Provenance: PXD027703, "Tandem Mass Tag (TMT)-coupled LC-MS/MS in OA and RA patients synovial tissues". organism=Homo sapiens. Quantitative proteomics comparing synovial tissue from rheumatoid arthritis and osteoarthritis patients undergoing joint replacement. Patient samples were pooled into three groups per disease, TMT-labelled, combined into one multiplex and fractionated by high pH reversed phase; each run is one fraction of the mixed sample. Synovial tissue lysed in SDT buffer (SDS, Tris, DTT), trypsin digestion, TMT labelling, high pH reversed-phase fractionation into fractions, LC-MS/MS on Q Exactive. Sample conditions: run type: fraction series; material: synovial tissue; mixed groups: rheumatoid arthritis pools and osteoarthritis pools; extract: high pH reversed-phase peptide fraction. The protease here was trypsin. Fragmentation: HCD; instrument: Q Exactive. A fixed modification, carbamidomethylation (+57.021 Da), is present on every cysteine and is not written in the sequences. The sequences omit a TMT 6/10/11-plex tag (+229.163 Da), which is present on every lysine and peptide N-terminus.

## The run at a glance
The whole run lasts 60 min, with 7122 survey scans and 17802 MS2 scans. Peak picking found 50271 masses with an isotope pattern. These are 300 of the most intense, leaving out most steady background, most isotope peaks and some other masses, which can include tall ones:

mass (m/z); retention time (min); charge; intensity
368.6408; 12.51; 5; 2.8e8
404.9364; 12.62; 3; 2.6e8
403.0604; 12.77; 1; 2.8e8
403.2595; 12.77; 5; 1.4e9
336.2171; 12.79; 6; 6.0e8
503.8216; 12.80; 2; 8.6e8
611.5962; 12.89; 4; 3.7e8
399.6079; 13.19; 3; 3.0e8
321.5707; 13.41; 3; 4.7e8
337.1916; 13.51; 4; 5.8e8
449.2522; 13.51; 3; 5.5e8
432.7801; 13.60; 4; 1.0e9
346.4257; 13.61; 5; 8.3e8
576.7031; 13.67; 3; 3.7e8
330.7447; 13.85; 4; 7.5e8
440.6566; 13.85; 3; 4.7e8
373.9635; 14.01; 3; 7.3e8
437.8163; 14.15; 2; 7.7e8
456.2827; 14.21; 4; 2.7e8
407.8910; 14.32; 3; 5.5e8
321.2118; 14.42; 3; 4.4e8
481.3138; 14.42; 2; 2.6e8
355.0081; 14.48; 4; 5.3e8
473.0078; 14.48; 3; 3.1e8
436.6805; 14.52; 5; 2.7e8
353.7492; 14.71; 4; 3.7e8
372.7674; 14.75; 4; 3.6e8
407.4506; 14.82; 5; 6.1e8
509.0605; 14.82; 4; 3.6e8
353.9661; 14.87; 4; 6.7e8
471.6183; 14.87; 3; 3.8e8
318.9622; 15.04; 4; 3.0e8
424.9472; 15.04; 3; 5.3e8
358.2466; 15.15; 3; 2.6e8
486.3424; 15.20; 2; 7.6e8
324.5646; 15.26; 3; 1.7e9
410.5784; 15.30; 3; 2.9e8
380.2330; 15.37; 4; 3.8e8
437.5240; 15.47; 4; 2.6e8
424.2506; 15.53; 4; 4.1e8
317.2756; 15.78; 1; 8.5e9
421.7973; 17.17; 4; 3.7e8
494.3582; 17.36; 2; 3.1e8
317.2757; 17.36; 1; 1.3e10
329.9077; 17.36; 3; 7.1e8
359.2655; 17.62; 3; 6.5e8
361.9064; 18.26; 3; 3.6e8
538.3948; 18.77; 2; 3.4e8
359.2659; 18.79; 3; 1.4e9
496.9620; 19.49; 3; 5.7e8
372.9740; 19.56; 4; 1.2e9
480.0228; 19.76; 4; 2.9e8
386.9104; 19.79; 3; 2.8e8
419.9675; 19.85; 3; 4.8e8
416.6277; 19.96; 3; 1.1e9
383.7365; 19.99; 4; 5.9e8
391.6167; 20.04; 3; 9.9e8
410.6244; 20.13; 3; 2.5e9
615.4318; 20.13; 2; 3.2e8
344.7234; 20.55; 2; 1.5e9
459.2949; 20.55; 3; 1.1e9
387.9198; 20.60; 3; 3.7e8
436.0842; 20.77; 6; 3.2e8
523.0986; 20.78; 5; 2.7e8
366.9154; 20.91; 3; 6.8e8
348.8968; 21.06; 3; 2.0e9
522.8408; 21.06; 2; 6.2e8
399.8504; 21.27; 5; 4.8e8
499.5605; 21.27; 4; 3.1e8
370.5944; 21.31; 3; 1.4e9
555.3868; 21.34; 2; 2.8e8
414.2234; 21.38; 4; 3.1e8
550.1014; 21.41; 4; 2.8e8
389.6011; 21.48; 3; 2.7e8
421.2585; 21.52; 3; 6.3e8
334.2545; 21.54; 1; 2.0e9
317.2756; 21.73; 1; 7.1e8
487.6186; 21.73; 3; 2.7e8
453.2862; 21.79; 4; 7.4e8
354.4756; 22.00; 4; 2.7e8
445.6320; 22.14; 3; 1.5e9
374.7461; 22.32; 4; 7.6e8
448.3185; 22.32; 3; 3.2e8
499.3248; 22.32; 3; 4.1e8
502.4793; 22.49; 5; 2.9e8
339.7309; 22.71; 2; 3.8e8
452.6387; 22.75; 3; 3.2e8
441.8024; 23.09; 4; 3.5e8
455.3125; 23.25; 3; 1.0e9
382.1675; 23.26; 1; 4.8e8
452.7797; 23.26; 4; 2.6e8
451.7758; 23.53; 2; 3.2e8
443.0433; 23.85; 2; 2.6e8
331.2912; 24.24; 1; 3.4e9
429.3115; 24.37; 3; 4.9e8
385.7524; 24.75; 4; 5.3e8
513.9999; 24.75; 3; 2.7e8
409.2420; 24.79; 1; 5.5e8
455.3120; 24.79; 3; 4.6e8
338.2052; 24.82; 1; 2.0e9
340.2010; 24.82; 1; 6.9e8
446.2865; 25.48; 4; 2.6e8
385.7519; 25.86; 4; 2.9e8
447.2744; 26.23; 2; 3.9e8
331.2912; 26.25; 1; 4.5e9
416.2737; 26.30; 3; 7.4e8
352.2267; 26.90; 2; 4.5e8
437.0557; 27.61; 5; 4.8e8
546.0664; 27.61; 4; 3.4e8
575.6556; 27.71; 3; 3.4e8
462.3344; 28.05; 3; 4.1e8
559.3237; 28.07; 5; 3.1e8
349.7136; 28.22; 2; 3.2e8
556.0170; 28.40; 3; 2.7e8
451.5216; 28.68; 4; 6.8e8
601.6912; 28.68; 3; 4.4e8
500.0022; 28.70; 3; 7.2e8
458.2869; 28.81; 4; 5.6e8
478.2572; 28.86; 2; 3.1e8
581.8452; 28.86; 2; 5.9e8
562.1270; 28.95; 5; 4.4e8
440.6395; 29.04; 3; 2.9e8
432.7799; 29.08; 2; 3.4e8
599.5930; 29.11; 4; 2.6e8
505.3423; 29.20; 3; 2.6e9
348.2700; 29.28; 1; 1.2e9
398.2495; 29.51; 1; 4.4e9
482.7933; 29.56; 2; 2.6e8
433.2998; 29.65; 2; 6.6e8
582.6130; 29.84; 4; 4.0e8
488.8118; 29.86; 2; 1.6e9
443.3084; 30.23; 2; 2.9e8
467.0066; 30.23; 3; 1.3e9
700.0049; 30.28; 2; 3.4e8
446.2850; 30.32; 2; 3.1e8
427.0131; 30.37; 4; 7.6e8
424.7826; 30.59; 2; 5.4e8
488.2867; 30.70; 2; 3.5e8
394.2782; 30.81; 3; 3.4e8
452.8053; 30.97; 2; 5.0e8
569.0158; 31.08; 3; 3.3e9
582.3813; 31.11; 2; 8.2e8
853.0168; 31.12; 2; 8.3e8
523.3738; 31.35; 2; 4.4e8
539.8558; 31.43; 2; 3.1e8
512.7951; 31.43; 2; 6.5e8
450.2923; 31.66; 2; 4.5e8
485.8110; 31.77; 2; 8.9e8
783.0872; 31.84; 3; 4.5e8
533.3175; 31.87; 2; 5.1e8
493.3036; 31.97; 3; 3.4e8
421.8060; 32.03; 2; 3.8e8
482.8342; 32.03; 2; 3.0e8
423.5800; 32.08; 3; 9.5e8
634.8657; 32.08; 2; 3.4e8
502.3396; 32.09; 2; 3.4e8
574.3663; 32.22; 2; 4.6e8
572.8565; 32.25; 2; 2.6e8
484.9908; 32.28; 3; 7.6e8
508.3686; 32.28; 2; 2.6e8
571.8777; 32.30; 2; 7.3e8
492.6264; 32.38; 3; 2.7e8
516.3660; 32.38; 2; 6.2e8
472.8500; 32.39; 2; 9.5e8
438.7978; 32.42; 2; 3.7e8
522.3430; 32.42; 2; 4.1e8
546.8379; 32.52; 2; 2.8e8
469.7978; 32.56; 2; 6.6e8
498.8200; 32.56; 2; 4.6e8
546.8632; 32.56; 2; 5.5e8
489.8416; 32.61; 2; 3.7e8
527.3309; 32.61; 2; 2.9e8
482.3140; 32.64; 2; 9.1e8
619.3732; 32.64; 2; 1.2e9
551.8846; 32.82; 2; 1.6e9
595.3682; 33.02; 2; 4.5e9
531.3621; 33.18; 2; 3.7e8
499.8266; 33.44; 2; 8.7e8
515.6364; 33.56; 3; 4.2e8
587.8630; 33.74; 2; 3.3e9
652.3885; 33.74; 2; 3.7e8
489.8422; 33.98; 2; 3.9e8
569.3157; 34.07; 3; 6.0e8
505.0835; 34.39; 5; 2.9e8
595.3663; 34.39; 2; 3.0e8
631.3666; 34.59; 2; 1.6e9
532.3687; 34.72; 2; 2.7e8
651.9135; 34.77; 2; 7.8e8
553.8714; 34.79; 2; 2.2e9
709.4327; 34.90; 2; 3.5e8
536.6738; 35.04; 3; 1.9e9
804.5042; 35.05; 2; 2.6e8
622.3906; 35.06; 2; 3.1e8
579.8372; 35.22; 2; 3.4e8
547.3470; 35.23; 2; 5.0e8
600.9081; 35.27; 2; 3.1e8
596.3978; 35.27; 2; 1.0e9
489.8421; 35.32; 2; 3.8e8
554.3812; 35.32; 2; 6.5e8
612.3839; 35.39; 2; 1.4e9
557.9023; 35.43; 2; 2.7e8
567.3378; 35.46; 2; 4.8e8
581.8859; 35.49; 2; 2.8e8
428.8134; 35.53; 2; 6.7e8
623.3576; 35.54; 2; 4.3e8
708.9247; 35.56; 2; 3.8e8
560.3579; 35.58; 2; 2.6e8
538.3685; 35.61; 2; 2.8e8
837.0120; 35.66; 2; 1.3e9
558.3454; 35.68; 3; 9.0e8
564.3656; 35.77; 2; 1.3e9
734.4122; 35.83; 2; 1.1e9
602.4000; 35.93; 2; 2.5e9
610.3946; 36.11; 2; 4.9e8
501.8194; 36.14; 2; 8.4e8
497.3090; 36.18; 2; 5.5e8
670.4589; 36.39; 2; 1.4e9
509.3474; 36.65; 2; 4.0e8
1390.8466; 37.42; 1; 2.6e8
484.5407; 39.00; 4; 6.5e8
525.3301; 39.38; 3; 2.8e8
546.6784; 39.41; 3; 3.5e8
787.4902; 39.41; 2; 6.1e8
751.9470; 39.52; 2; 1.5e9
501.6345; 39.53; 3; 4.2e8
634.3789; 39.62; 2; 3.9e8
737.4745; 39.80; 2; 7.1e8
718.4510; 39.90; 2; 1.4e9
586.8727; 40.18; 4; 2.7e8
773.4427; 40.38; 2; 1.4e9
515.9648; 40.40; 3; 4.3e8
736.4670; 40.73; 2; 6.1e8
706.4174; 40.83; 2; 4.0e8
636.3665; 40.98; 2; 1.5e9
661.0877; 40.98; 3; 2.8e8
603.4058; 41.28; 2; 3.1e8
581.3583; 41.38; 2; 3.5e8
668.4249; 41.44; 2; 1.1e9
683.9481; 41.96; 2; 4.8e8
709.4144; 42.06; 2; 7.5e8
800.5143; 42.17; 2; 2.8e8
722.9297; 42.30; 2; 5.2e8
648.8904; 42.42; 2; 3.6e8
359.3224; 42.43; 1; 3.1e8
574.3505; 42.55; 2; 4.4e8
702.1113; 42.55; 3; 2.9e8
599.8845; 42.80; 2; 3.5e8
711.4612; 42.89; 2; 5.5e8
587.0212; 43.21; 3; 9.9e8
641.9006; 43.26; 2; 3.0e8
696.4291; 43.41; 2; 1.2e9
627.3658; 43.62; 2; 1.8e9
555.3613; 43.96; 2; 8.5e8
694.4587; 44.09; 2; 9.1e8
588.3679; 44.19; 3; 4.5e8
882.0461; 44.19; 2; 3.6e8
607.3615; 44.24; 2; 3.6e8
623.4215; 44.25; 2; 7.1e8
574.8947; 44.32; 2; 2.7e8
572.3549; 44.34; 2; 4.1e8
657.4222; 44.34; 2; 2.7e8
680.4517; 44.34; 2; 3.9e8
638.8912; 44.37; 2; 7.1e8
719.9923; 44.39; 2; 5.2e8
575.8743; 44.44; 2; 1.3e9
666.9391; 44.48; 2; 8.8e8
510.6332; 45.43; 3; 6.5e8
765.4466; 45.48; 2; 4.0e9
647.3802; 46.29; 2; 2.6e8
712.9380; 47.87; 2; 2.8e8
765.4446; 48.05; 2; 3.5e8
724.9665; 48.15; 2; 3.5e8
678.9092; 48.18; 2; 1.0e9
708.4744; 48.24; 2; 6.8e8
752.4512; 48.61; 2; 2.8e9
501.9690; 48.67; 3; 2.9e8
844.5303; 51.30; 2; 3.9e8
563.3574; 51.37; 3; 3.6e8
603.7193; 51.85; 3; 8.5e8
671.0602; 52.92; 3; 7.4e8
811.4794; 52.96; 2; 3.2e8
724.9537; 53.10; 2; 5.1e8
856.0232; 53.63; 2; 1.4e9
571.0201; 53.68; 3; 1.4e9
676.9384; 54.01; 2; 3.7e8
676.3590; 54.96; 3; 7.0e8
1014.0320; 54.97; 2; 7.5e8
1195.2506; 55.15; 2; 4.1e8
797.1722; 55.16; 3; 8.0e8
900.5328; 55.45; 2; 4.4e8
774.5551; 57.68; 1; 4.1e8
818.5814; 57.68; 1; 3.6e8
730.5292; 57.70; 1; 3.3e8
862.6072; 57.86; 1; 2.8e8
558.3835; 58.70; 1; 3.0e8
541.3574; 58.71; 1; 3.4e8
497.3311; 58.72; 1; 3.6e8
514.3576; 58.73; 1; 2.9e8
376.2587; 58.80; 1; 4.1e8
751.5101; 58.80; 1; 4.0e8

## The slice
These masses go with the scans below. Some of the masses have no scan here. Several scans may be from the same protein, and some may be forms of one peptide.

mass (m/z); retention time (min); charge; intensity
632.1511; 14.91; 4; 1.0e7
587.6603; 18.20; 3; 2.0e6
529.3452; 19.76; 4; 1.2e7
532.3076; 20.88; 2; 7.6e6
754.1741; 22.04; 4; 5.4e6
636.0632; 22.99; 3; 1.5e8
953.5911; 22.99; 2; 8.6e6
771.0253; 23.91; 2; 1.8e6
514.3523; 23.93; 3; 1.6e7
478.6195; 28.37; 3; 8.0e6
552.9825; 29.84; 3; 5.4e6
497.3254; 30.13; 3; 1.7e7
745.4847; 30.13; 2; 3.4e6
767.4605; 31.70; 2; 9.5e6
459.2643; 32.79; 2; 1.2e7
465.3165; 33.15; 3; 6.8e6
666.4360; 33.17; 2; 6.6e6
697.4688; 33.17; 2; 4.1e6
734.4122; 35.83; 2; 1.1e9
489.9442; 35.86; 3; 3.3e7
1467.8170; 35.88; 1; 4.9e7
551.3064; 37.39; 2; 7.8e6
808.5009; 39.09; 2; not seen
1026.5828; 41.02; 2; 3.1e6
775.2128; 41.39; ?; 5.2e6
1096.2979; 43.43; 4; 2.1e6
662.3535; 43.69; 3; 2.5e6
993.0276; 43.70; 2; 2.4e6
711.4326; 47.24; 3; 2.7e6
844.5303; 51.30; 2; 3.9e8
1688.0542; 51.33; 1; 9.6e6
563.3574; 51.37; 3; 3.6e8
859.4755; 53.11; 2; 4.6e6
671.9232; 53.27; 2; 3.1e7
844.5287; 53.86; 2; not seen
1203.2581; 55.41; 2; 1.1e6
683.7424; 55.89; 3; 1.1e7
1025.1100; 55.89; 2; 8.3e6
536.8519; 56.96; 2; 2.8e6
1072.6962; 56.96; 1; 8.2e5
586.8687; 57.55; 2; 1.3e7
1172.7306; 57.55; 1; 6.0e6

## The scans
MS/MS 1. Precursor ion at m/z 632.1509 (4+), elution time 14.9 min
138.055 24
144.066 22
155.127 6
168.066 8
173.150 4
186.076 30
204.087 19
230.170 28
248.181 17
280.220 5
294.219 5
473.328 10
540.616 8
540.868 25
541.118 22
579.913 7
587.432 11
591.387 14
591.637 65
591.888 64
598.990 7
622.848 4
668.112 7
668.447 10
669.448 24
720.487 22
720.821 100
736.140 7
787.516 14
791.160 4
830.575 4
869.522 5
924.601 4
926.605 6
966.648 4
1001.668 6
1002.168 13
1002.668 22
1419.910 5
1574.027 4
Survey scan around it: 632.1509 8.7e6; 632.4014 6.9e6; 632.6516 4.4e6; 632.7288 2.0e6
Putative peptide: unassigned

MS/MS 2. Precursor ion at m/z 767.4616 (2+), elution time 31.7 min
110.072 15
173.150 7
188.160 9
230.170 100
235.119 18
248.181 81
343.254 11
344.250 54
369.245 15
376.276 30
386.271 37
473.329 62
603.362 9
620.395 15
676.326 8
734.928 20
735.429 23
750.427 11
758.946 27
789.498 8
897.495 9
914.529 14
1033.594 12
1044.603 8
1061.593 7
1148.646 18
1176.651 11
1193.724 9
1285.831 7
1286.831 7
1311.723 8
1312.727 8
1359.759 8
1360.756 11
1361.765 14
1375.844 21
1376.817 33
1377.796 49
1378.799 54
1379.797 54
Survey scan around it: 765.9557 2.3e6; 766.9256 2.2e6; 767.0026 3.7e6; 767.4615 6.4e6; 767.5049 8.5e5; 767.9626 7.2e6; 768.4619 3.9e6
Putative peptide: RPHFFFPK, high
Peak annotations: 376.276 [y1] | 473.329 [y2] | 1148.646 [y7] | 386.271 [b1] | 914.529 [b5] | 1061.593 [b6] | 603.362 [b3-NH3] | 750.427 [b4-NH3] | 897.495 [b5-NH3] | 1033.594 [a6] | 758.946 [precursor-NH3++] | 676.326 [internal PHFFF] | 110.072 [H immonium] | 230.170 [tag ion]

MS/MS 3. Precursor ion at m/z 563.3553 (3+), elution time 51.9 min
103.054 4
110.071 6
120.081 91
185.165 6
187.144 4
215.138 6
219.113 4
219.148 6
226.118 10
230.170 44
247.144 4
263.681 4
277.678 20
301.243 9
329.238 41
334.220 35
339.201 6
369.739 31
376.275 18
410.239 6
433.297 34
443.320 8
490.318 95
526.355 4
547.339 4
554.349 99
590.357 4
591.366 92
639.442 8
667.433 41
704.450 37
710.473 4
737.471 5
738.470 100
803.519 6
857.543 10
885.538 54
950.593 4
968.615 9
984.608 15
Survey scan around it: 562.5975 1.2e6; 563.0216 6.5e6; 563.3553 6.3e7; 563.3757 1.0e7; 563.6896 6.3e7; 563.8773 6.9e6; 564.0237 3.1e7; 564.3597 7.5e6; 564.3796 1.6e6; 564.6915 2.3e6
Putative peptide: VPQIAFVITGGK, high
Peak annotations: 376.275 [y1] | 433.297 [y2] | 490.318 [y3] | 591.366 [y4] | 704.450 [y5] | 803.519 [y6] | 950.593 [y7] | 329.238 [b1] | 554.349 [b3] | 667.433 [b4] | 738.470 [b5] | 885.538 [b6] | 984.608 [b7] | 301.243 [a1] | 526.355 [a3] | 639.442 [a4] | 710.473 [a5] | 857.543 [a6] | 187.144 [internal IT-CO] | 215.138 [internal IT] | 219.113 [internal AF] | 219.148 [internal FV-CO] | 226.118 [internal PQ] | 247.144 [internal FV] | 339.201 [internal PQI] | 410.239 [internal PQIA] | 120.081 [F immonium] | 230.170 [tag ion]

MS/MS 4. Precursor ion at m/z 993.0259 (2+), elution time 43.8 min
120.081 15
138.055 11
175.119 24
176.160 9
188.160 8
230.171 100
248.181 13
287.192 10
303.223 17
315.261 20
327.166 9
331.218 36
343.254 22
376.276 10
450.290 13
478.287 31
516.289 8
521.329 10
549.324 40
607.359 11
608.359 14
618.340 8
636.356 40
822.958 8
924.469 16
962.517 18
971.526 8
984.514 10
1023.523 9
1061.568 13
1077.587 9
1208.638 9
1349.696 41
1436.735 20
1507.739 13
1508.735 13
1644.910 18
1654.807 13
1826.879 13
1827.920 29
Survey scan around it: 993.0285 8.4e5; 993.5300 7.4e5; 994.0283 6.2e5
Putative peptide: TFASPTQVFFNGANVR, high
Peak annotations: 175.119 [y1] | 516.289 [y5] | 924.469 [y8] | 1023.523 [y9] | 1349.696 [y12] | 1436.735 [y13] | 331.218 [b1] | 478.287 [b2] | 549.324 [b3] | 636.356 [b4] | 962.517 [b7] | 1061.568 [b8] | 1208.638 [b9] | 618.340 [b4-H2O] | 303.223 [a1] | 450.290 [a2] | 521.329 [a3] | 608.359 [a4] | 984.514 [precursor-NH3++] | 327.166 [internal PTQ] | 120.081 [F immonium] | 230.171 [tag ion]

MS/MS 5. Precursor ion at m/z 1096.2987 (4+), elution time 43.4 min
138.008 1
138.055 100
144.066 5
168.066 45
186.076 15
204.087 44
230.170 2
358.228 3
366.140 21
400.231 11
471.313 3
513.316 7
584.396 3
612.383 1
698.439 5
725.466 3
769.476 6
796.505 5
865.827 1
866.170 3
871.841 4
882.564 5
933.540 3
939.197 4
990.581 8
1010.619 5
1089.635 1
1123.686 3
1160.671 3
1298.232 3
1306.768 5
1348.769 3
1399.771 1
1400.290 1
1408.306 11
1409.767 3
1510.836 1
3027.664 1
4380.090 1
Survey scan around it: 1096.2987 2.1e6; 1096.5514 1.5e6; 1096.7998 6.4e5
Putative peptide: QLINALQINNTAVGHALVLPAGR plus an N-glycan near 1769 Da; its composition is open, taking the precursor as the M+1 isotope peak, fairly high
Peak annotations: 400.231 [y4] | 513.316 [y5] | 612.383 [y6] | 725.466 [y7] | 796.505 [y8] | 990.581 [y10] | 358.228 [b1] | 471.313 [b2] | 584.396 [b3] | 698.439 [b4] | 769.476 [b5] | 882.564 [b6] | 1010.619 [b7] | 138.055 [HexNAc fragment oxonium] | 144.066 [HexNAc fragment oxonium] | 168.066 [HexNAc-2H2O oxonium] | 186.076 [HexNAc-H2O oxonium] | 204.087 [HexNAc oxonium] | 366.140 [HexHexNAc oxonium] | 939.197 [Y1+++] | 1306.768 [Y0++] | 1408.306 [Y1++] | 230.170 [tag ion]

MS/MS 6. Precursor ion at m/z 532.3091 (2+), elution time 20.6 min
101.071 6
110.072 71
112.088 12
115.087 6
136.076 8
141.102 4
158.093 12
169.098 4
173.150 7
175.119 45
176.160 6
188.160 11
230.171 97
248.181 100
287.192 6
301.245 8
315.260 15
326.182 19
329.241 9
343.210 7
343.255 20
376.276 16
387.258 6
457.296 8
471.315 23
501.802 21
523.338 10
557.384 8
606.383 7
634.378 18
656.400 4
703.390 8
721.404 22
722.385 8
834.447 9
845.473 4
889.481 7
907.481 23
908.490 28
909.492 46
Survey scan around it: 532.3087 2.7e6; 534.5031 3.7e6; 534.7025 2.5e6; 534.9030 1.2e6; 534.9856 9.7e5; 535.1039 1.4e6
Putative peptide: IQYSPAR, high
Peak annotations: 175.119 [y1] | 343.210 [y3] | 343.255 [b1] | 471.315 [b2] | 634.378 [b3] | 721.404 [b4] | 158.093 [y1-NH3] | 326.182 [y3-NH3] | 315.260 [a1] | 606.383 [a3] | 101.071 [Q immonium] | 112.088 [R-NH3 immonium] | 136.076 [Y immonium] | 230.171 [tag ion]

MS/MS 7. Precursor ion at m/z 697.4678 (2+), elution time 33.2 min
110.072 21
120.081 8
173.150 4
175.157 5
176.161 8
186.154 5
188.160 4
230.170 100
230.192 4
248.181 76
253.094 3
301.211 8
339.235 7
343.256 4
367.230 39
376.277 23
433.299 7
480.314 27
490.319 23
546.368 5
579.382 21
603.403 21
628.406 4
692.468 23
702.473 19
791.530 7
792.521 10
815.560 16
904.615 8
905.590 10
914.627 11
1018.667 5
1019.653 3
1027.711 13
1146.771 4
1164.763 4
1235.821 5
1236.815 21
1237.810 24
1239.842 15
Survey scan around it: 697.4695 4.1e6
Putative peptide: HLVLVLGGK, high
Peak annotations: 376.277 [y1] | 433.299 [y2] | 490.319 [y3] | 603.403 [y4] | 702.473 [y5] | 815.560 [y6] | 914.627 [y7] | 1027.711 [y8] | 367.230 [b1] | 480.314 [b2] | 579.382 [b3] | 692.468 [b4] | 791.530 [b5] | 904.615 [b6] | 1018.667 [b8] | 339.235 [a1] | 110.072 [H immonium] | 230.170 [tag ion]

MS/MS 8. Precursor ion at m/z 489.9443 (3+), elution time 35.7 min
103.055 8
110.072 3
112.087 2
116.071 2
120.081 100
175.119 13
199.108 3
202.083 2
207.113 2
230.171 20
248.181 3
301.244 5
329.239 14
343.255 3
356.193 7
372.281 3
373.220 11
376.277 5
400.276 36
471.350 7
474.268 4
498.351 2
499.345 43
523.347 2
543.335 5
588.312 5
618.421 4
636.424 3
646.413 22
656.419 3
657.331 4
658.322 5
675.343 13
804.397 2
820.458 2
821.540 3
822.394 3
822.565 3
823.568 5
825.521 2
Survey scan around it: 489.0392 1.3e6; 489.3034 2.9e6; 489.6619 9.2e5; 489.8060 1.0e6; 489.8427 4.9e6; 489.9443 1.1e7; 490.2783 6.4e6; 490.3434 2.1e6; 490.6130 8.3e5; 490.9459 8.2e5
Putative peptide: VAVFFSNTPTR, high
Peak annotations: 175.119 [y1] | 373.220 [y3] | 474.268 [y4] | 588.312 [y5] | 675.343 [y6] | 329.239 [b1] | 400.276 [b2] | 499.345 [b3] | 646.413 [b4] | 356.193 [y3-NH3] | 657.331 [y6-H2O] | 658.322 [y6-NH3] | 804.397 [y7-H2O] | 301.244 [a1] | 372.281 [a2] | 471.350 [a3] | 618.421 [a4] | 199.108 [internal TP] | 202.083 [internal SN] | 112.087 [R-NH3 immonium] | 120.081 [F immonium] | 230.171 [tag ion]

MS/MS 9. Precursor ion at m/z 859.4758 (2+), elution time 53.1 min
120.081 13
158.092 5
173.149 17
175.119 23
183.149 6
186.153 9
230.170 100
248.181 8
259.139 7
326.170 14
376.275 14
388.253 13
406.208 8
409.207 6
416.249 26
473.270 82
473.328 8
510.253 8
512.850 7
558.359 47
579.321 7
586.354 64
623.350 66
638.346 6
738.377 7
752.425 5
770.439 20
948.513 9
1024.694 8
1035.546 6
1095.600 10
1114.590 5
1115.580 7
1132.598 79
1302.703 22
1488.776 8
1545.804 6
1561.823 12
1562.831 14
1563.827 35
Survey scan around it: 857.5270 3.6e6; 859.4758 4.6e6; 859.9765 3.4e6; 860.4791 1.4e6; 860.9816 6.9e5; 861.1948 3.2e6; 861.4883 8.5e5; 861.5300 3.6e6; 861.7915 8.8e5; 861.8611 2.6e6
Putative peptide: WGIPSPIDTVFTR, high
Peak annotations: 175.119 [y1] | 623.350 [y5] | 738.377 [y6] | 948.513 [y8] | 1035.546 [y9] | 1132.598 [y10] | 1302.703 [y12] | 416.249 [b1] | 473.270 [b2] | 586.354 [b3] | 770.439 [b5] | 1095.600 [b8] | 158.092 [y1-NH3] | 259.139 [y2-NH3] | 406.208 [y3-NH3] | 1114.590 [y10-H2O] | 1115.580 [y10-NH3] | 752.425 [b5-H2O] | 388.253 [a1] | 558.359 [a3] | 326.170 [internal PID] | 510.253 [internal PSPID] | 120.081 [F immonium] | 230.170 [tag ion]

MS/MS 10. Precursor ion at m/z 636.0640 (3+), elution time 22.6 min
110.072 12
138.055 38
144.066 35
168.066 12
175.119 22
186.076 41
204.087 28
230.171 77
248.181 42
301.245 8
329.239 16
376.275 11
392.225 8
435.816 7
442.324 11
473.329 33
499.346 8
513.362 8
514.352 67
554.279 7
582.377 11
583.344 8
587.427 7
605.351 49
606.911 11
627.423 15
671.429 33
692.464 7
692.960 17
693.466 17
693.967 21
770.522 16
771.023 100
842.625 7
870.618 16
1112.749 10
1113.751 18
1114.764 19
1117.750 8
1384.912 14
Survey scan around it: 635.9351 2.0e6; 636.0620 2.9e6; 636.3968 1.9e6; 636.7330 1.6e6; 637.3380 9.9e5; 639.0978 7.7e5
Putative peptide: VLAKPT[Glycan:O-HexNAc1Hex1]PK, fairly high
Peak annotations: 376.275 [y1] | 473.329 [y2] | 671.429 [y4] | 606.911 [y7++] | 329.239 [b1] | 442.324 [b2] | 513.362 [b3] | 870.618 [b4] | 435.816 [b4++] | 301.245 [a1] | 842.625 [a4] | 138.055 [HexNAc fragment oxonium] | 144.066 [HexNAc fragment oxonium] | 168.066 [HexNAc-2H2O oxonium] | 186.076 [HexNAc-H2O oxonium] | 204.087 [HexNAc oxonium] | 514.352 [Y0+++] | 771.023 [Y0++] | 230.171 [tag ion]

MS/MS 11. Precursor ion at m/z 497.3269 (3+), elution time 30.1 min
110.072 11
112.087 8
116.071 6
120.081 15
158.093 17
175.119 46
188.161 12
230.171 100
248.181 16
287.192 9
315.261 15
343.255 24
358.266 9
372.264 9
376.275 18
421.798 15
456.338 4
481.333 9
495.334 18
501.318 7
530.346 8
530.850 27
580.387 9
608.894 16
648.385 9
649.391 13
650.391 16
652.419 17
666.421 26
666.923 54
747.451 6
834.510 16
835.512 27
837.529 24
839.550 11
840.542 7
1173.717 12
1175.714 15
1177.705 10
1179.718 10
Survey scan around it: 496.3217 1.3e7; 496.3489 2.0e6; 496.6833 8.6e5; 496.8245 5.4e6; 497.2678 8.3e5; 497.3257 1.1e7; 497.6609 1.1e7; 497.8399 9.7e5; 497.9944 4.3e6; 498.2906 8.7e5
Putative peptide: GVKVFAVGVR, high
Peak annotations: 175.119 [y1] | 501.318 [y5] | 648.385 [y6] | 747.451 [y7] | 287.192 [b1] | 372.264 [b3++] | 421.798 [b4++] | 495.334 [b5++] | 530.850 [b6++] | 580.387 [b7++] | 608.894 [b8++] | 158.093 [y1-NH3] | 358.266 [a2] | 112.087 [R-NH3 immonium] | 120.081 [F immonium] | 230.171 [tag ion]

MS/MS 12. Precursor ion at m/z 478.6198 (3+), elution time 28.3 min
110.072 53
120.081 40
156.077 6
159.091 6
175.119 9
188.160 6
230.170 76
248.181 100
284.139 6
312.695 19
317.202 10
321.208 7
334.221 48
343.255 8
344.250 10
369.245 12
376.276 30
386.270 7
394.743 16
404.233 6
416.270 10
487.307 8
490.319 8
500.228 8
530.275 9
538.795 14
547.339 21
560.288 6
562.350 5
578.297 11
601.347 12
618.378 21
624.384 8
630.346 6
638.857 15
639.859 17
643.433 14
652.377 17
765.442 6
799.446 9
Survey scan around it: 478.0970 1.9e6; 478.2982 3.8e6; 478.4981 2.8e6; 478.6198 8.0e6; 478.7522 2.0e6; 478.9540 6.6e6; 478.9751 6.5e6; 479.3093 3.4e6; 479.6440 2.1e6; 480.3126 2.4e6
Putative peptide: RPWFAGNK, high
Peak annotations: 376.276 [y1] | 490.319 [y2] | 547.339 [y3] | 618.378 [y4] | 765.442 [y5] | 386.270 [b1] | 601.347 [y4-NH3] | 652.377 [b3-NH3] | 799.446 [b4-NH3] | 120.081 [F immonium] | 159.091 [W immonium] | 230.170 [tag ion]

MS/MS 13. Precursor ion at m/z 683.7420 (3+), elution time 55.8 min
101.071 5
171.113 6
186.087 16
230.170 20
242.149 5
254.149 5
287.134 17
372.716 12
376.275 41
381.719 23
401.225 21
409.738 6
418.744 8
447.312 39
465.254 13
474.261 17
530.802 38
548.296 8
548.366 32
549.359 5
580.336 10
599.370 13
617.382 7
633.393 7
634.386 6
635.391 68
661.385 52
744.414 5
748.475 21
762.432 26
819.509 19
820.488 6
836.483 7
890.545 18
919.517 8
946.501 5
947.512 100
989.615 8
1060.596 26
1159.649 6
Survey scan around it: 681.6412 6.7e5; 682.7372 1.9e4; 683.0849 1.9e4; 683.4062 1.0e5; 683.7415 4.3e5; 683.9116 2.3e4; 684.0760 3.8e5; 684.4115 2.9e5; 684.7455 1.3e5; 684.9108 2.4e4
Putative peptide: GFGGLTGQIVAALSTAK, high
Peak annotations: 376.275 [y1] | 447.312 [y2] | 635.391 [y4] | 748.475 [y5] | 819.509 [y6] | 890.545 [y7] | 989.615 [y8] | 548.296 [b4] | 661.385 [b5] | 762.432 [b6] | 947.512 [b8] | 1060.596 [b9] | 617.382 [y4-H2O] | 633.393 [a5] | 919.517 [a8] | 171.113 [internal GL] | 186.087 [internal GQ] | 242.149 [internal QI] | 287.134 [internal TGQ] | 101.071 [Q immonium] | 230.170 [tag ion]

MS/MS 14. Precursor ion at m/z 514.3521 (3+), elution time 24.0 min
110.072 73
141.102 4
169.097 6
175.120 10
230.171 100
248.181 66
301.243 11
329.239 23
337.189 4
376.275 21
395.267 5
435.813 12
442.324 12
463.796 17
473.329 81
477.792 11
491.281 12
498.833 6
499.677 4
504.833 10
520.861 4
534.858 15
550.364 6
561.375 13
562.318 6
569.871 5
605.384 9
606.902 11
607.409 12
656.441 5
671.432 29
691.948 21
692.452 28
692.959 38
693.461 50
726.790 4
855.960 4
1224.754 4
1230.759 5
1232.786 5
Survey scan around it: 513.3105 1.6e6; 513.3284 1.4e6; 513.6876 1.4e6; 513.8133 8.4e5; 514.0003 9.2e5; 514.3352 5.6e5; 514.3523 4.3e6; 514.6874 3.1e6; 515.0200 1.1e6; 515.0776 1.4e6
Putative peptide: VLAKPTPK, high
Peak annotations: 376.275 [y1] | 473.329 [y2] | 671.432 [y4] | 550.364 [y6++] | 606.902 [y7++] | 329.239 [b1] | 442.324 [b2] | 435.813 [b4++] | 534.858 [b6++] | 301.243 [a1] | 230.171 [tag ion] | 607.409 [y7++ 13C]

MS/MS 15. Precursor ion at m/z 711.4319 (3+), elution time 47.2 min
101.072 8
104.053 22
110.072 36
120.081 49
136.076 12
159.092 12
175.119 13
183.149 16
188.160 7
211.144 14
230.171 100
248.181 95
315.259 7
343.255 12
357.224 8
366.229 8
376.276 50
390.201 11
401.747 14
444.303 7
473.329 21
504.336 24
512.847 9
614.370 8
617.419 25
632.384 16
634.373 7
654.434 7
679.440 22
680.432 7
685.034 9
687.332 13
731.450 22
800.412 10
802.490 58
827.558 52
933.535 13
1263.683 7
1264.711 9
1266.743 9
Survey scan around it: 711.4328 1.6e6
Putative peptide: TITSVAMTSALPIIQK, high
Peak annotations: 376.276 [y1] | 504.336 [y2] | 617.419 [y3] | 827.558 [y5] | 444.303 [b2] | 632.384 [b4] | 731.450 [b5] | 802.490 [b6] | 933.535 [b7] | 614.370 [b4-H2O] | 101.072 [Q immonium] | 104.053 [M immonium] | 230.171 [tag ion]

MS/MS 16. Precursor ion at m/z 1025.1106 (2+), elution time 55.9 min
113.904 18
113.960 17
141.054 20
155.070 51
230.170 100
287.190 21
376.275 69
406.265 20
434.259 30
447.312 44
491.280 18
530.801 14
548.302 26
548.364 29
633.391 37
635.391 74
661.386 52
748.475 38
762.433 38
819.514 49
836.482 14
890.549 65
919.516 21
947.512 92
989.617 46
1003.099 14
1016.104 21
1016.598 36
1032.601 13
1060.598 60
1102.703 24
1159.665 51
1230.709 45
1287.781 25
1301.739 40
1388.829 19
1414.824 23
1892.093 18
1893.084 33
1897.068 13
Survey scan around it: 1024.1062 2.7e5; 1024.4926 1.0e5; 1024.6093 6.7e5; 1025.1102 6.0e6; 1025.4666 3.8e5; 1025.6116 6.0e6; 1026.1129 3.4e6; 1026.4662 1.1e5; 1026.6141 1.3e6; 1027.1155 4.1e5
The same neutral mass as scan 13, in a different charge state and at about the same time. Shared peaks include scan 13's b9, y1, y2, y4, y5, y6, y7 and y8.
Putative peptide: GFGGLTGQIVAALSTAK, high
Peak annotations: 376.275 [y1] | 447.312 [y2] | 548.364 [y3] | 635.391 [y4] | 748.475 [y5] | 819.514 [y6] | 890.549 [y7] | 989.617 [y8] | 1102.703 [y9] | 1287.781 [y11] | 1388.829 [y12] | 287.190 [b1] | 434.259 [b2] | 491.280 [b3] | 548.302 [b4] | 661.386 [b5] | 762.433 [b6] | 947.512 [b8] | 1060.598 [b9] | 1159.665 [b10] | 1230.709 [b11] | 1301.739 [b12] | 1414.824 [b13] | 406.265 [a2] | 633.391 [a5] | 919.516 [a8] | 1032.601 [a9] | 1016.104 [precursor-H2O++] | 1016.598 [precursor-NH3++] | 230.170 [tag ion]

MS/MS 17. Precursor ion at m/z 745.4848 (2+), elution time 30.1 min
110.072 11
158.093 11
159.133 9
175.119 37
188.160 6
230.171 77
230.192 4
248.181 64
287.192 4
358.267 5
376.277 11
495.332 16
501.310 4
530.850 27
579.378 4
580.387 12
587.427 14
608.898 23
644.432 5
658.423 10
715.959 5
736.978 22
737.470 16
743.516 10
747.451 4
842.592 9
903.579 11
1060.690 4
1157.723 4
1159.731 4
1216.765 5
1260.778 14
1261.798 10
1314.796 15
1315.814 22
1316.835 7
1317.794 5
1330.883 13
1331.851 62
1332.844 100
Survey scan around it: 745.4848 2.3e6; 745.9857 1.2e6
The same neutral mass as scan 11, at another charge and at about the same time. The peaks in common include that scan's b1, b5++, b6++, b7++, b8++, y1, y5 and y7.
Putative peptide: GVKVFAVGVR, high
Peak annotations: 175.119 [y1] | 501.310 [y5] | 747.451 [y7] | 287.192 [b1] | 743.516 [b3] | 842.592 [b4] | 495.332 [b5++] | 1060.690 [b6] | 530.850 [b6++] | 580.387 [b7++] | 1216.765 [b8] | 608.898 [b8++] | 658.423 [b9++] | 158.093 [y1-NH3] | 358.267 [a2] | 736.978 [precursor-NH3++] | 230.171 [tag ion]

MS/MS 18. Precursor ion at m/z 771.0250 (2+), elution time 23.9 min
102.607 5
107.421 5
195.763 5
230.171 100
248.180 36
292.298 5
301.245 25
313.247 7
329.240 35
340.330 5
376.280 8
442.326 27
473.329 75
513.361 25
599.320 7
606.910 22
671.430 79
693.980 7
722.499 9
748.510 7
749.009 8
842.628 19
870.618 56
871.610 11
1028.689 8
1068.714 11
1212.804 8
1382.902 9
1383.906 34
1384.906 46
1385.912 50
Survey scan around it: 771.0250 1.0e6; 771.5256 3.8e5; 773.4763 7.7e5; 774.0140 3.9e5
Same neutral mass as scan 14, at another charge and at about the same time. The peaks in common include that scan's b1, b2, y1, y2, y4 and y7++.
Putative peptide: VLAKPTPK, high
Peak annotations: 376.280 [y1] | 473.329 [y2] | 671.430 [y4] | 1028.689 [y5] | 1212.804 [y7] | 606.910 [y7++] | 329.240 [b1] | 442.326 [b2] | 513.361 [b3] | 870.618 [b4] | 1068.714 [b6] | 301.245 [a1] | 842.628 [a4] | 230.171 [tag ion]

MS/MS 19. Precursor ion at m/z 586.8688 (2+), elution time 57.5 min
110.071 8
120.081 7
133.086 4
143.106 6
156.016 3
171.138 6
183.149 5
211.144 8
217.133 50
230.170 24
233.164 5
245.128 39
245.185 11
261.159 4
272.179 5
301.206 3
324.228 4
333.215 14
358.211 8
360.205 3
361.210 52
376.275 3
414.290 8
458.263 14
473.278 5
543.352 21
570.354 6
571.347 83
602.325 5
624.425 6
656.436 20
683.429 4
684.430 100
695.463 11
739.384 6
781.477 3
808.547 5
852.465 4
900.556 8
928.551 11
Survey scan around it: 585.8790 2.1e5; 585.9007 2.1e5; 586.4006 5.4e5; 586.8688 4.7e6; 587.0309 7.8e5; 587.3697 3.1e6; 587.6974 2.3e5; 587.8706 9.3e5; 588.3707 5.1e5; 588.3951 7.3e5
Putative peptide: MPIIPFLL, high
Peak annotations: 245.185 [y2] | 361.210 [b1] | 458.263 [b2] | 571.347 [b3] | 684.430 [b4] | 781.477 [b5] | 928.551 [b6] | 333.215 [a1] | 543.352 [a3] | 656.436 [a4] | 900.556 [a6] | 183.149 [internal PI-CO] | 211.144 [internal PI] | 217.133 [internal PF-CO] | 233.164 [internal FL-CO] | 245.128 [internal PF] | 261.159 [internal FL] | 324.228 [internal PII] | 358.211 [internal IPF] | 120.081 [F immonium] | 230.170 [tag ion]

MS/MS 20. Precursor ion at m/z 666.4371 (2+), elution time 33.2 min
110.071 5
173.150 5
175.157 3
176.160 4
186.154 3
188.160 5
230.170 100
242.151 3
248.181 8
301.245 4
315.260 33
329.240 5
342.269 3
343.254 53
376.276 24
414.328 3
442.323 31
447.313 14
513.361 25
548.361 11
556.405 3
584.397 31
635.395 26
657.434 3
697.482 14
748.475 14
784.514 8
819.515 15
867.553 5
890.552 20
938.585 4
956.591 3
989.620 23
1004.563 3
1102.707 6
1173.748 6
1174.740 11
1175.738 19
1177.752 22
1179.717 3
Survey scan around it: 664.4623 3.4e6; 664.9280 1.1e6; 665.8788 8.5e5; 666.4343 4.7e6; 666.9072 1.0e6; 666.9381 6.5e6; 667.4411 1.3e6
Compared with scan 13, the neutral mass is about 717.34 Da lighter. The peaks in common include scan 13's y1, y2, y4, y5, y6, y7 and y8. Moved by the same mass: scan 13's b9 to 343.254 (b1 here).
Putative peptide: IVAALSTAK, high
Peak annotations: 376.276 [y1] | 447.313 [y2] | 548.361 [y3] | 635.395 [y4] | 748.475 [y5] | 819.515 [y6] | 890.552 [y7] | 989.620 [y8] | 343.254 [b1] | 442.323 [b2] | 513.361 [b3] | 584.397 [b4] | 697.482 [b5] | 784.514 [b6] | 956.591 [b8] | 867.553 [b7-H2O] | 938.585 [b8-H2O] | 315.260 [a1] | 414.328 [a2] | 556.405 [a4] | 657.434 [precursor-H2O++] | 242.151 [internal VAA] | 230.170 [tag ion]

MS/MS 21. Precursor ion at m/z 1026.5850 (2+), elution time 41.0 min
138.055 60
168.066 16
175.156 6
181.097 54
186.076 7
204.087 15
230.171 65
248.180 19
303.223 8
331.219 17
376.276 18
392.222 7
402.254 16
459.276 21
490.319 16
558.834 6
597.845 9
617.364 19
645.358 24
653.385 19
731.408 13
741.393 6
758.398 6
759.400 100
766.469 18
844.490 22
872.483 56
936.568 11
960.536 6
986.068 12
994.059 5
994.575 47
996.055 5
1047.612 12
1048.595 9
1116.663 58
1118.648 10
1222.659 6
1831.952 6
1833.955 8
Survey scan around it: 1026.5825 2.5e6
Putative peptide: unknown

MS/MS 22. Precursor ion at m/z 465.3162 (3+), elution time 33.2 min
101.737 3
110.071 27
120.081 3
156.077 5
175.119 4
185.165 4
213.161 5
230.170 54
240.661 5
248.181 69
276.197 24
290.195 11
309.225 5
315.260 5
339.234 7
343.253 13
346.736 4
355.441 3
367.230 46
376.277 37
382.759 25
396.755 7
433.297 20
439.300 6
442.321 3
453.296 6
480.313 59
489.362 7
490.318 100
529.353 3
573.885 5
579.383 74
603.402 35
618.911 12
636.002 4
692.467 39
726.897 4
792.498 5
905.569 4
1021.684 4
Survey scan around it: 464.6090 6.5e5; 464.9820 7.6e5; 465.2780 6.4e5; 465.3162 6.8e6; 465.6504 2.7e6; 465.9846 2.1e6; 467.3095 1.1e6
The same neutral mass as scan 7, in a different charge state and at about the same time. Recurring here: scan 7's b1, b2, b3, b4, y1, y2, y3 and y4.
Putative peptide: HLVLVLGGK, high
Peak annotations: 376.277 [y1] | 433.297 [y2] | 490.318 [y3] | 603.402 [y4] | 367.230 [b1] | 480.313 [b2] | 240.661 [b2++] | 579.383 [b3] | 290.195 [b3++] | 692.467 [b4] | 346.736 [b4++] | 339.234 [a1] | 185.165 [internal LV-CO] | 213.161 [internal LV] | 110.071 [H immonium] | 230.170 [tag ion]

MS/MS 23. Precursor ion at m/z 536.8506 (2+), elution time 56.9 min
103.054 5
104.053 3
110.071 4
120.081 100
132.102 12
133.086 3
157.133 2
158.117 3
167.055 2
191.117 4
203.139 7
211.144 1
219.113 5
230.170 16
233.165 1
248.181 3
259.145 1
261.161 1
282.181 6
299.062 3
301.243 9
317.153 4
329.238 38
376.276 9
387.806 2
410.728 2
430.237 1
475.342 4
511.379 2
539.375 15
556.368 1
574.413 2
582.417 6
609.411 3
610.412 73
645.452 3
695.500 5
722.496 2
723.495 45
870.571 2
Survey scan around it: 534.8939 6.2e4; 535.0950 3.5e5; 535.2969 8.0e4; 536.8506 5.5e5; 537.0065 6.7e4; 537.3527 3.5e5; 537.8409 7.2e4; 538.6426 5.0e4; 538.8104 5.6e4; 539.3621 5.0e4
Putative peptide: VPLALFAL, high
Peak annotations: 132.102 [y1] | 203.139 [y2] | 329.238 [b1] | 539.375 [b3] | 610.412 [b4] | 723.495 [b5] | 870.571 [b6] | 301.243 [a1] | 511.379 [a3] | 582.417 [a4] | 695.500 [a5] | 191.117 [internal FA-CO] | 211.144 [internal PL] | 219.113 [internal FA] | 233.165 [internal LF-CO] | 261.161 [internal LF] | 282.181 [internal PLA] | 120.081 [F immonium] | 230.170 [tag ion]

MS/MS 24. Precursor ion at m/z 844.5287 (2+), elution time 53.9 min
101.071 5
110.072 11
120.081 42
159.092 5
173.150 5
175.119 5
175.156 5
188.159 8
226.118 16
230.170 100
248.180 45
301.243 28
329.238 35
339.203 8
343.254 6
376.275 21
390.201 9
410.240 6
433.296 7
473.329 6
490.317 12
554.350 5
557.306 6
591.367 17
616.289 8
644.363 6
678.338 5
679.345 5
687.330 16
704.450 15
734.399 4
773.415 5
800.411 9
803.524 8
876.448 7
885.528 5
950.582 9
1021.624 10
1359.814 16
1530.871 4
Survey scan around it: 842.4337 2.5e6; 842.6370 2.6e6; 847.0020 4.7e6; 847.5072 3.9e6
Same neutral mass as scan 3, at another charge, but 2 min later. Recurring here: scan 3's b6, y1, y2, y3, y4, y5, y6 and y7.
Putative peptide: VPQIAFVITGGK, high
Peak annotations: 376.275 [y1] | 433.296 [y2] | 490.317 [y3] | 591.367 [y4] | 704.450 [y5] | 803.524 [y6] | 950.582 [y7] | 1021.624 [y8] | 1359.814 [y11] | 329.238 [b1] | 554.350 [b3] | 885.528 [b6] | 301.243 [a1] | 226.118 [internal PQ] | 339.203 [internal PQI] | 410.240 [internal PQIA] | 557.306 [internal PQIAF] | 101.071 [Q immonium] | 120.081 [F immonium] | 230.170 [tag ion]

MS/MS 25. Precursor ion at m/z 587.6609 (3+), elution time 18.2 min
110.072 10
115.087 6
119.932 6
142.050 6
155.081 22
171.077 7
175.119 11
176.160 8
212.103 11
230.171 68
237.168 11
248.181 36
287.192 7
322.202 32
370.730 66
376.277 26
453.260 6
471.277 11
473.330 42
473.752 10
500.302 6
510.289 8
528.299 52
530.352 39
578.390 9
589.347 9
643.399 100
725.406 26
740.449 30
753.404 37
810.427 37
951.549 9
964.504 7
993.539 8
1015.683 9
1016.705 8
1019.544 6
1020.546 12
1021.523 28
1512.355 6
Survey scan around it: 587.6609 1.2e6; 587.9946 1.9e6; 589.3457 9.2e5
Putative peptide: no reliable match

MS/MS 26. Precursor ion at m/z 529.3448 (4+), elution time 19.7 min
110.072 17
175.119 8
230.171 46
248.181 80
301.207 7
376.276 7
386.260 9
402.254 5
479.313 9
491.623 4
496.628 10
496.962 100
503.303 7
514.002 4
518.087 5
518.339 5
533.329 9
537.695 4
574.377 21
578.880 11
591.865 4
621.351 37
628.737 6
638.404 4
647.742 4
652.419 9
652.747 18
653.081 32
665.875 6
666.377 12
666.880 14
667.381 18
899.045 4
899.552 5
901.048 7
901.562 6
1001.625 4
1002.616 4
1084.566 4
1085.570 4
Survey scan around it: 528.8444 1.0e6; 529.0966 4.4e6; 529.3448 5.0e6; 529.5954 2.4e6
Putative peptide: ATTPKPQKPTK picked at isotope +1, high
Peak annotations: 376.276 [y1] | 574.377 [y3] | 578.880 [y6++] | 386.260 [y6+++] | 537.695 [y8+++] | 301.207 [b1] | 402.254 [b2] | 503.303 [b3] | 479.313 [b5++] | 591.865 [b7++] | 514.002 [b8+++] | 230.171 [tag ion]

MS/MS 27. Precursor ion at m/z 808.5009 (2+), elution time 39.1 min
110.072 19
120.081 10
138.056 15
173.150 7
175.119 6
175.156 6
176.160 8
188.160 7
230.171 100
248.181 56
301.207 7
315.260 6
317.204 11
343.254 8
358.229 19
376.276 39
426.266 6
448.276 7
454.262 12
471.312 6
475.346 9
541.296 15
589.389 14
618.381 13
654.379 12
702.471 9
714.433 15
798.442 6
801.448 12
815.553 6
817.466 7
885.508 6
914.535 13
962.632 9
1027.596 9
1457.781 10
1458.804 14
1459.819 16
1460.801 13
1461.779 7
Putative peptide: SHSIFLINVK, high
Peak annotations: 376.276 [y1] | 475.346 [y2] | 589.389 [y3] | 702.471 [y4] | 815.553 [y5] | 962.632 [y6] | 317.204 [b1] | 454.262 [b2] | 541.296 [b3] | 654.379 [b4] | 801.448 [b5] | 914.535 [b6] | 426.266 [a2] | 110.072 [H immonium] | 120.081 [F immonium] | 230.171 [tag ion]

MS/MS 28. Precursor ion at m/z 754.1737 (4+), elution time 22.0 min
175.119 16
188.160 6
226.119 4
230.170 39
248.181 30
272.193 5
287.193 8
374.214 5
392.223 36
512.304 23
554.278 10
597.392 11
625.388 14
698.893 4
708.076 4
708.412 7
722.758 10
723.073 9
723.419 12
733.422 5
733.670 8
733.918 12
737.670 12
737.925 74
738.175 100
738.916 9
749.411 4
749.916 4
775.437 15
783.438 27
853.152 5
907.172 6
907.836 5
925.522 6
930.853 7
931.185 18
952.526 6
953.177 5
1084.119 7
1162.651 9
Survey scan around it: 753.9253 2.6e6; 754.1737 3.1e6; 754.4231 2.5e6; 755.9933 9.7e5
Putative peptide: none found

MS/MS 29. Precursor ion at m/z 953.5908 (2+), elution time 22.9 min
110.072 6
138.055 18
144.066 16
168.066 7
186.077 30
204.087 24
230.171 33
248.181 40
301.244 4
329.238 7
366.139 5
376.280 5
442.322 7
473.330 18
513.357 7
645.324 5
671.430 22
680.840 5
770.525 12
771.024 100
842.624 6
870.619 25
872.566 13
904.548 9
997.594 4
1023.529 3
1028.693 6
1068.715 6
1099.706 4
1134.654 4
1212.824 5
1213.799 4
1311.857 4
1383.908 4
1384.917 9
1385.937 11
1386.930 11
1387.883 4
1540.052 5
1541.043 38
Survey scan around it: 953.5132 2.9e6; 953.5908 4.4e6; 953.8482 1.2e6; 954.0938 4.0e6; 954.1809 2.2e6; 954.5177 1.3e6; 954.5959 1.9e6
Putative peptide: VLAKPT[Glycan:O-HexNAc1Hex1]PK, fairly high
Peak annotations: 376.280 [y1] | 473.330 [y2] | 671.430 [y4] | 1028.693 [y5] | 1099.706 [y6] | 1212.824 [y7] | 329.238 [b1] | 442.322 [b2] | 513.357 [b3] | 870.619 [b4] | 1068.715 [b6] | 301.244 [a1] | 842.624 [a4] | 138.055 [HexNAc fragment oxonium] | 144.066 [HexNAc fragment oxonium] | 168.066 [HexNAc-2H2O oxonium] | 186.077 [HexNAc-H2O oxonium] | 204.087 [HexNAc oxonium] | 366.139 [HexHexNAc oxonium] | 771.024 [Y0++] | 872.566 [Y1++] | 1541.043 [Y0] | 230.171 [tag ion]

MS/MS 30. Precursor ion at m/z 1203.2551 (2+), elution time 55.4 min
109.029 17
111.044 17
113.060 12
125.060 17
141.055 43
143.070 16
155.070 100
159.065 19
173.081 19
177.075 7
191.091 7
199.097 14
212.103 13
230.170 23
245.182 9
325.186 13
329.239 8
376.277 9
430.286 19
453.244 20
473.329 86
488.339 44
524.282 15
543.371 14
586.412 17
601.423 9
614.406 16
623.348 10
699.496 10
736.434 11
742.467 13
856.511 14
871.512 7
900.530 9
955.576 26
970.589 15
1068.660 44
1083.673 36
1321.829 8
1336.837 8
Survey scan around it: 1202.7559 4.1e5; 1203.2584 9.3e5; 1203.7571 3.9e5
Putative peptide: VTIAQGGVLP[Oxidation]NIQAVLLPK, medium
Peak annotations: 376.277 [y1] | 473.329 [y2] | 586.412 [y3] | 699.496 [y4] | 329.239 [b1] | 430.286 [b2] | 543.371 [b3] | 614.406 [b4] | 742.467 [b5] | 856.511 [b7] | 955.576 [b8] | 1068.660 [b9] | 230.170 [tag ion]

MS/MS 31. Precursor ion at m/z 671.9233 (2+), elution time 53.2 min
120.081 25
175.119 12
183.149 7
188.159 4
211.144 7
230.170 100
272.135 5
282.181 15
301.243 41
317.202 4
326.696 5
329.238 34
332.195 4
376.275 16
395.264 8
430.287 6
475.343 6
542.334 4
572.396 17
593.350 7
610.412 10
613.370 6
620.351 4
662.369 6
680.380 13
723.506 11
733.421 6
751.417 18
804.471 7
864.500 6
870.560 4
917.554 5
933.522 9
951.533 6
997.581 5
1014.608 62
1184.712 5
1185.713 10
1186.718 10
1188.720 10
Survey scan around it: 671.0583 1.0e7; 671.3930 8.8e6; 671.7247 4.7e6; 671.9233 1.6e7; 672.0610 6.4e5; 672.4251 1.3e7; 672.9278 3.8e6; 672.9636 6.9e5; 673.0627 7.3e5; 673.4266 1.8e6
Relative to scan 23, the neutral mass is about 270.15 Da heavier. Recurring here: that scan's b1, b4 and b6.
Putative peptide: VPLALFALNR, high
Peak annotations: 175.119 [y1] | 620.351 [y5] | 804.471 [y7] | 917.554 [y8] | 1014.608 [y9] | 329.238 [b1] | 610.412 [b4] | 870.560 [b6] | 272.135 [y2-NH3] | 997.581 [y9-NH3] | 301.243 [a1] | 183.149 [internal PL-CO] | 211.144 [internal PL] | 282.181 [internal PLA] | 332.195 [internal ALF] | 395.264 [internal PLAL] | 542.334 [internal PLALF] | 613.370 [internal PLALFA] | 120.081 [F immonium] | 230.170 [tag ion]

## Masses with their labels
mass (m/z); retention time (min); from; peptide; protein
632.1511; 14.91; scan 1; unlabelled; -
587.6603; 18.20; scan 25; unlabelled; -
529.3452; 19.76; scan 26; ATTPKPQKPTK picked at isotope +1; PRG4
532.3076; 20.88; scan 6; IQYSPAR; PRG4
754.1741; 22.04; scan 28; unlabelled; -
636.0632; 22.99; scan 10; VLAKPT[Glycan:O-HexNAc1Hex1]PK; PRG4
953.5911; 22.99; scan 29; VLAKPT[Glycan:O-HexNAc1Hex1]PK; PRG4
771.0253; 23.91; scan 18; VLAKPTPK; PRG4
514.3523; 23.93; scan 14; VLAKPTPK; PRG4
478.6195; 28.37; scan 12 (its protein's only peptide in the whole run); RPWFAGNK; GSTM1 (rests on one peptide)
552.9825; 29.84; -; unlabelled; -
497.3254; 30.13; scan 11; GVKVFAVGVR; COL6A3
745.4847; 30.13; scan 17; GVKVFAVGVR; COL6A3
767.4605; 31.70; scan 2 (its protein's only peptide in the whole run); RPHFFFPK; CLU (rests on one peptide)
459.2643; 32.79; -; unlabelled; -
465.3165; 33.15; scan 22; HLVLVLGGK; COL6A3
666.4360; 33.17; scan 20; IVAALSTAK; PRG4
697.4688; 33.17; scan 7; HLVLVLGGK; COL6A3
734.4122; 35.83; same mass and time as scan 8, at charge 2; VAVFFSNTPTR; COL6A3
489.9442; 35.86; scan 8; VAVFFSNTPTR; COL6A3
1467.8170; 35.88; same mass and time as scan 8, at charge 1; VAVFFSNTPTR; COL6A3
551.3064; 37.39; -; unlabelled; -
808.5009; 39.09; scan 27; SHSIFLINVK; KIF5B
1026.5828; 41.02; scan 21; unlabelled; -
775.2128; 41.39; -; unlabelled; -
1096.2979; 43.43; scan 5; QLINALQINNTAVGHALVLPAGR carrying about 1769 Da of N-glycan of unsettled composition, taking the precursor as the M+1 isotope peak; COL6A3
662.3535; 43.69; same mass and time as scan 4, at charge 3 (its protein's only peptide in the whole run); TFASPTQVFFNGANVR; ATP5F1D (rests on one peptide)
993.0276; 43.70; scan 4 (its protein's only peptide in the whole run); TFASPTQVFFNGANVR; ATP5F1D (rests on one peptide)
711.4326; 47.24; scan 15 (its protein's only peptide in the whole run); TITSVAMTSALPIIQK; PLIN2 (rests on one peptide)
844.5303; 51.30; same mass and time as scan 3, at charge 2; VPQIAFVITGGK; COL6A3
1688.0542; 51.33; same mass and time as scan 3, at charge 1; VPQIAFVITGGK; COL6A3
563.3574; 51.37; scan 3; VPQIAFVITGGK; COL6A3
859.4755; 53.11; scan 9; WGIPSPIDTVFTR; PRG4
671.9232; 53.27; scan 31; VPLALFALNR; PEPD
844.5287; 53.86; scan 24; VPQIAFVITGGK; COL6A3
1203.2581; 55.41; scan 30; VTIAQGGVLP[Oxidation]NIQAVLLPK (uncertain); H2AC1 (or a close relative), if the peptide is right
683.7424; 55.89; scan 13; GFGGLTGQIVAALSTAK; PRG4
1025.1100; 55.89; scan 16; GFGGLTGQIVAALSTAK; PRG4
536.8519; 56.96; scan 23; VPLALFAL; PEPD
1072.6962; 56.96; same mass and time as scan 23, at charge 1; VPLALFAL; PEPD
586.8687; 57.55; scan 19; MPIIPFLL; TECR
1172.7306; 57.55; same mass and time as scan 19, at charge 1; MPIIPFLL; TECR

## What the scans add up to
- Scans 3, 5, 7, 8, 11, 17, 22 and 24: 5 peptides of Collagen alpha-3(VI) chain (COL6A3, P12111). These scans cover residues 1543-1551, 1743-1754, 1770-1779, 2511-2521 and 2550-2572 of its 3177 residues.
- Scans 6, 9, 10, 13, 14, 16, 18, 20, 26 and 29: 6 peptides of Proteoglycan 4 (PRG4, Q92954). These scans cover residues 327-334, 1016-1026, 1189-1201, 1235-1251 and 1318-1324 of its 1404 residues.
- Scans 23 and 31: 2 peptides of Xaa-Pro dipeptidase (PEPD, P12955). These scans cover residues 18-27 of its 493 residues.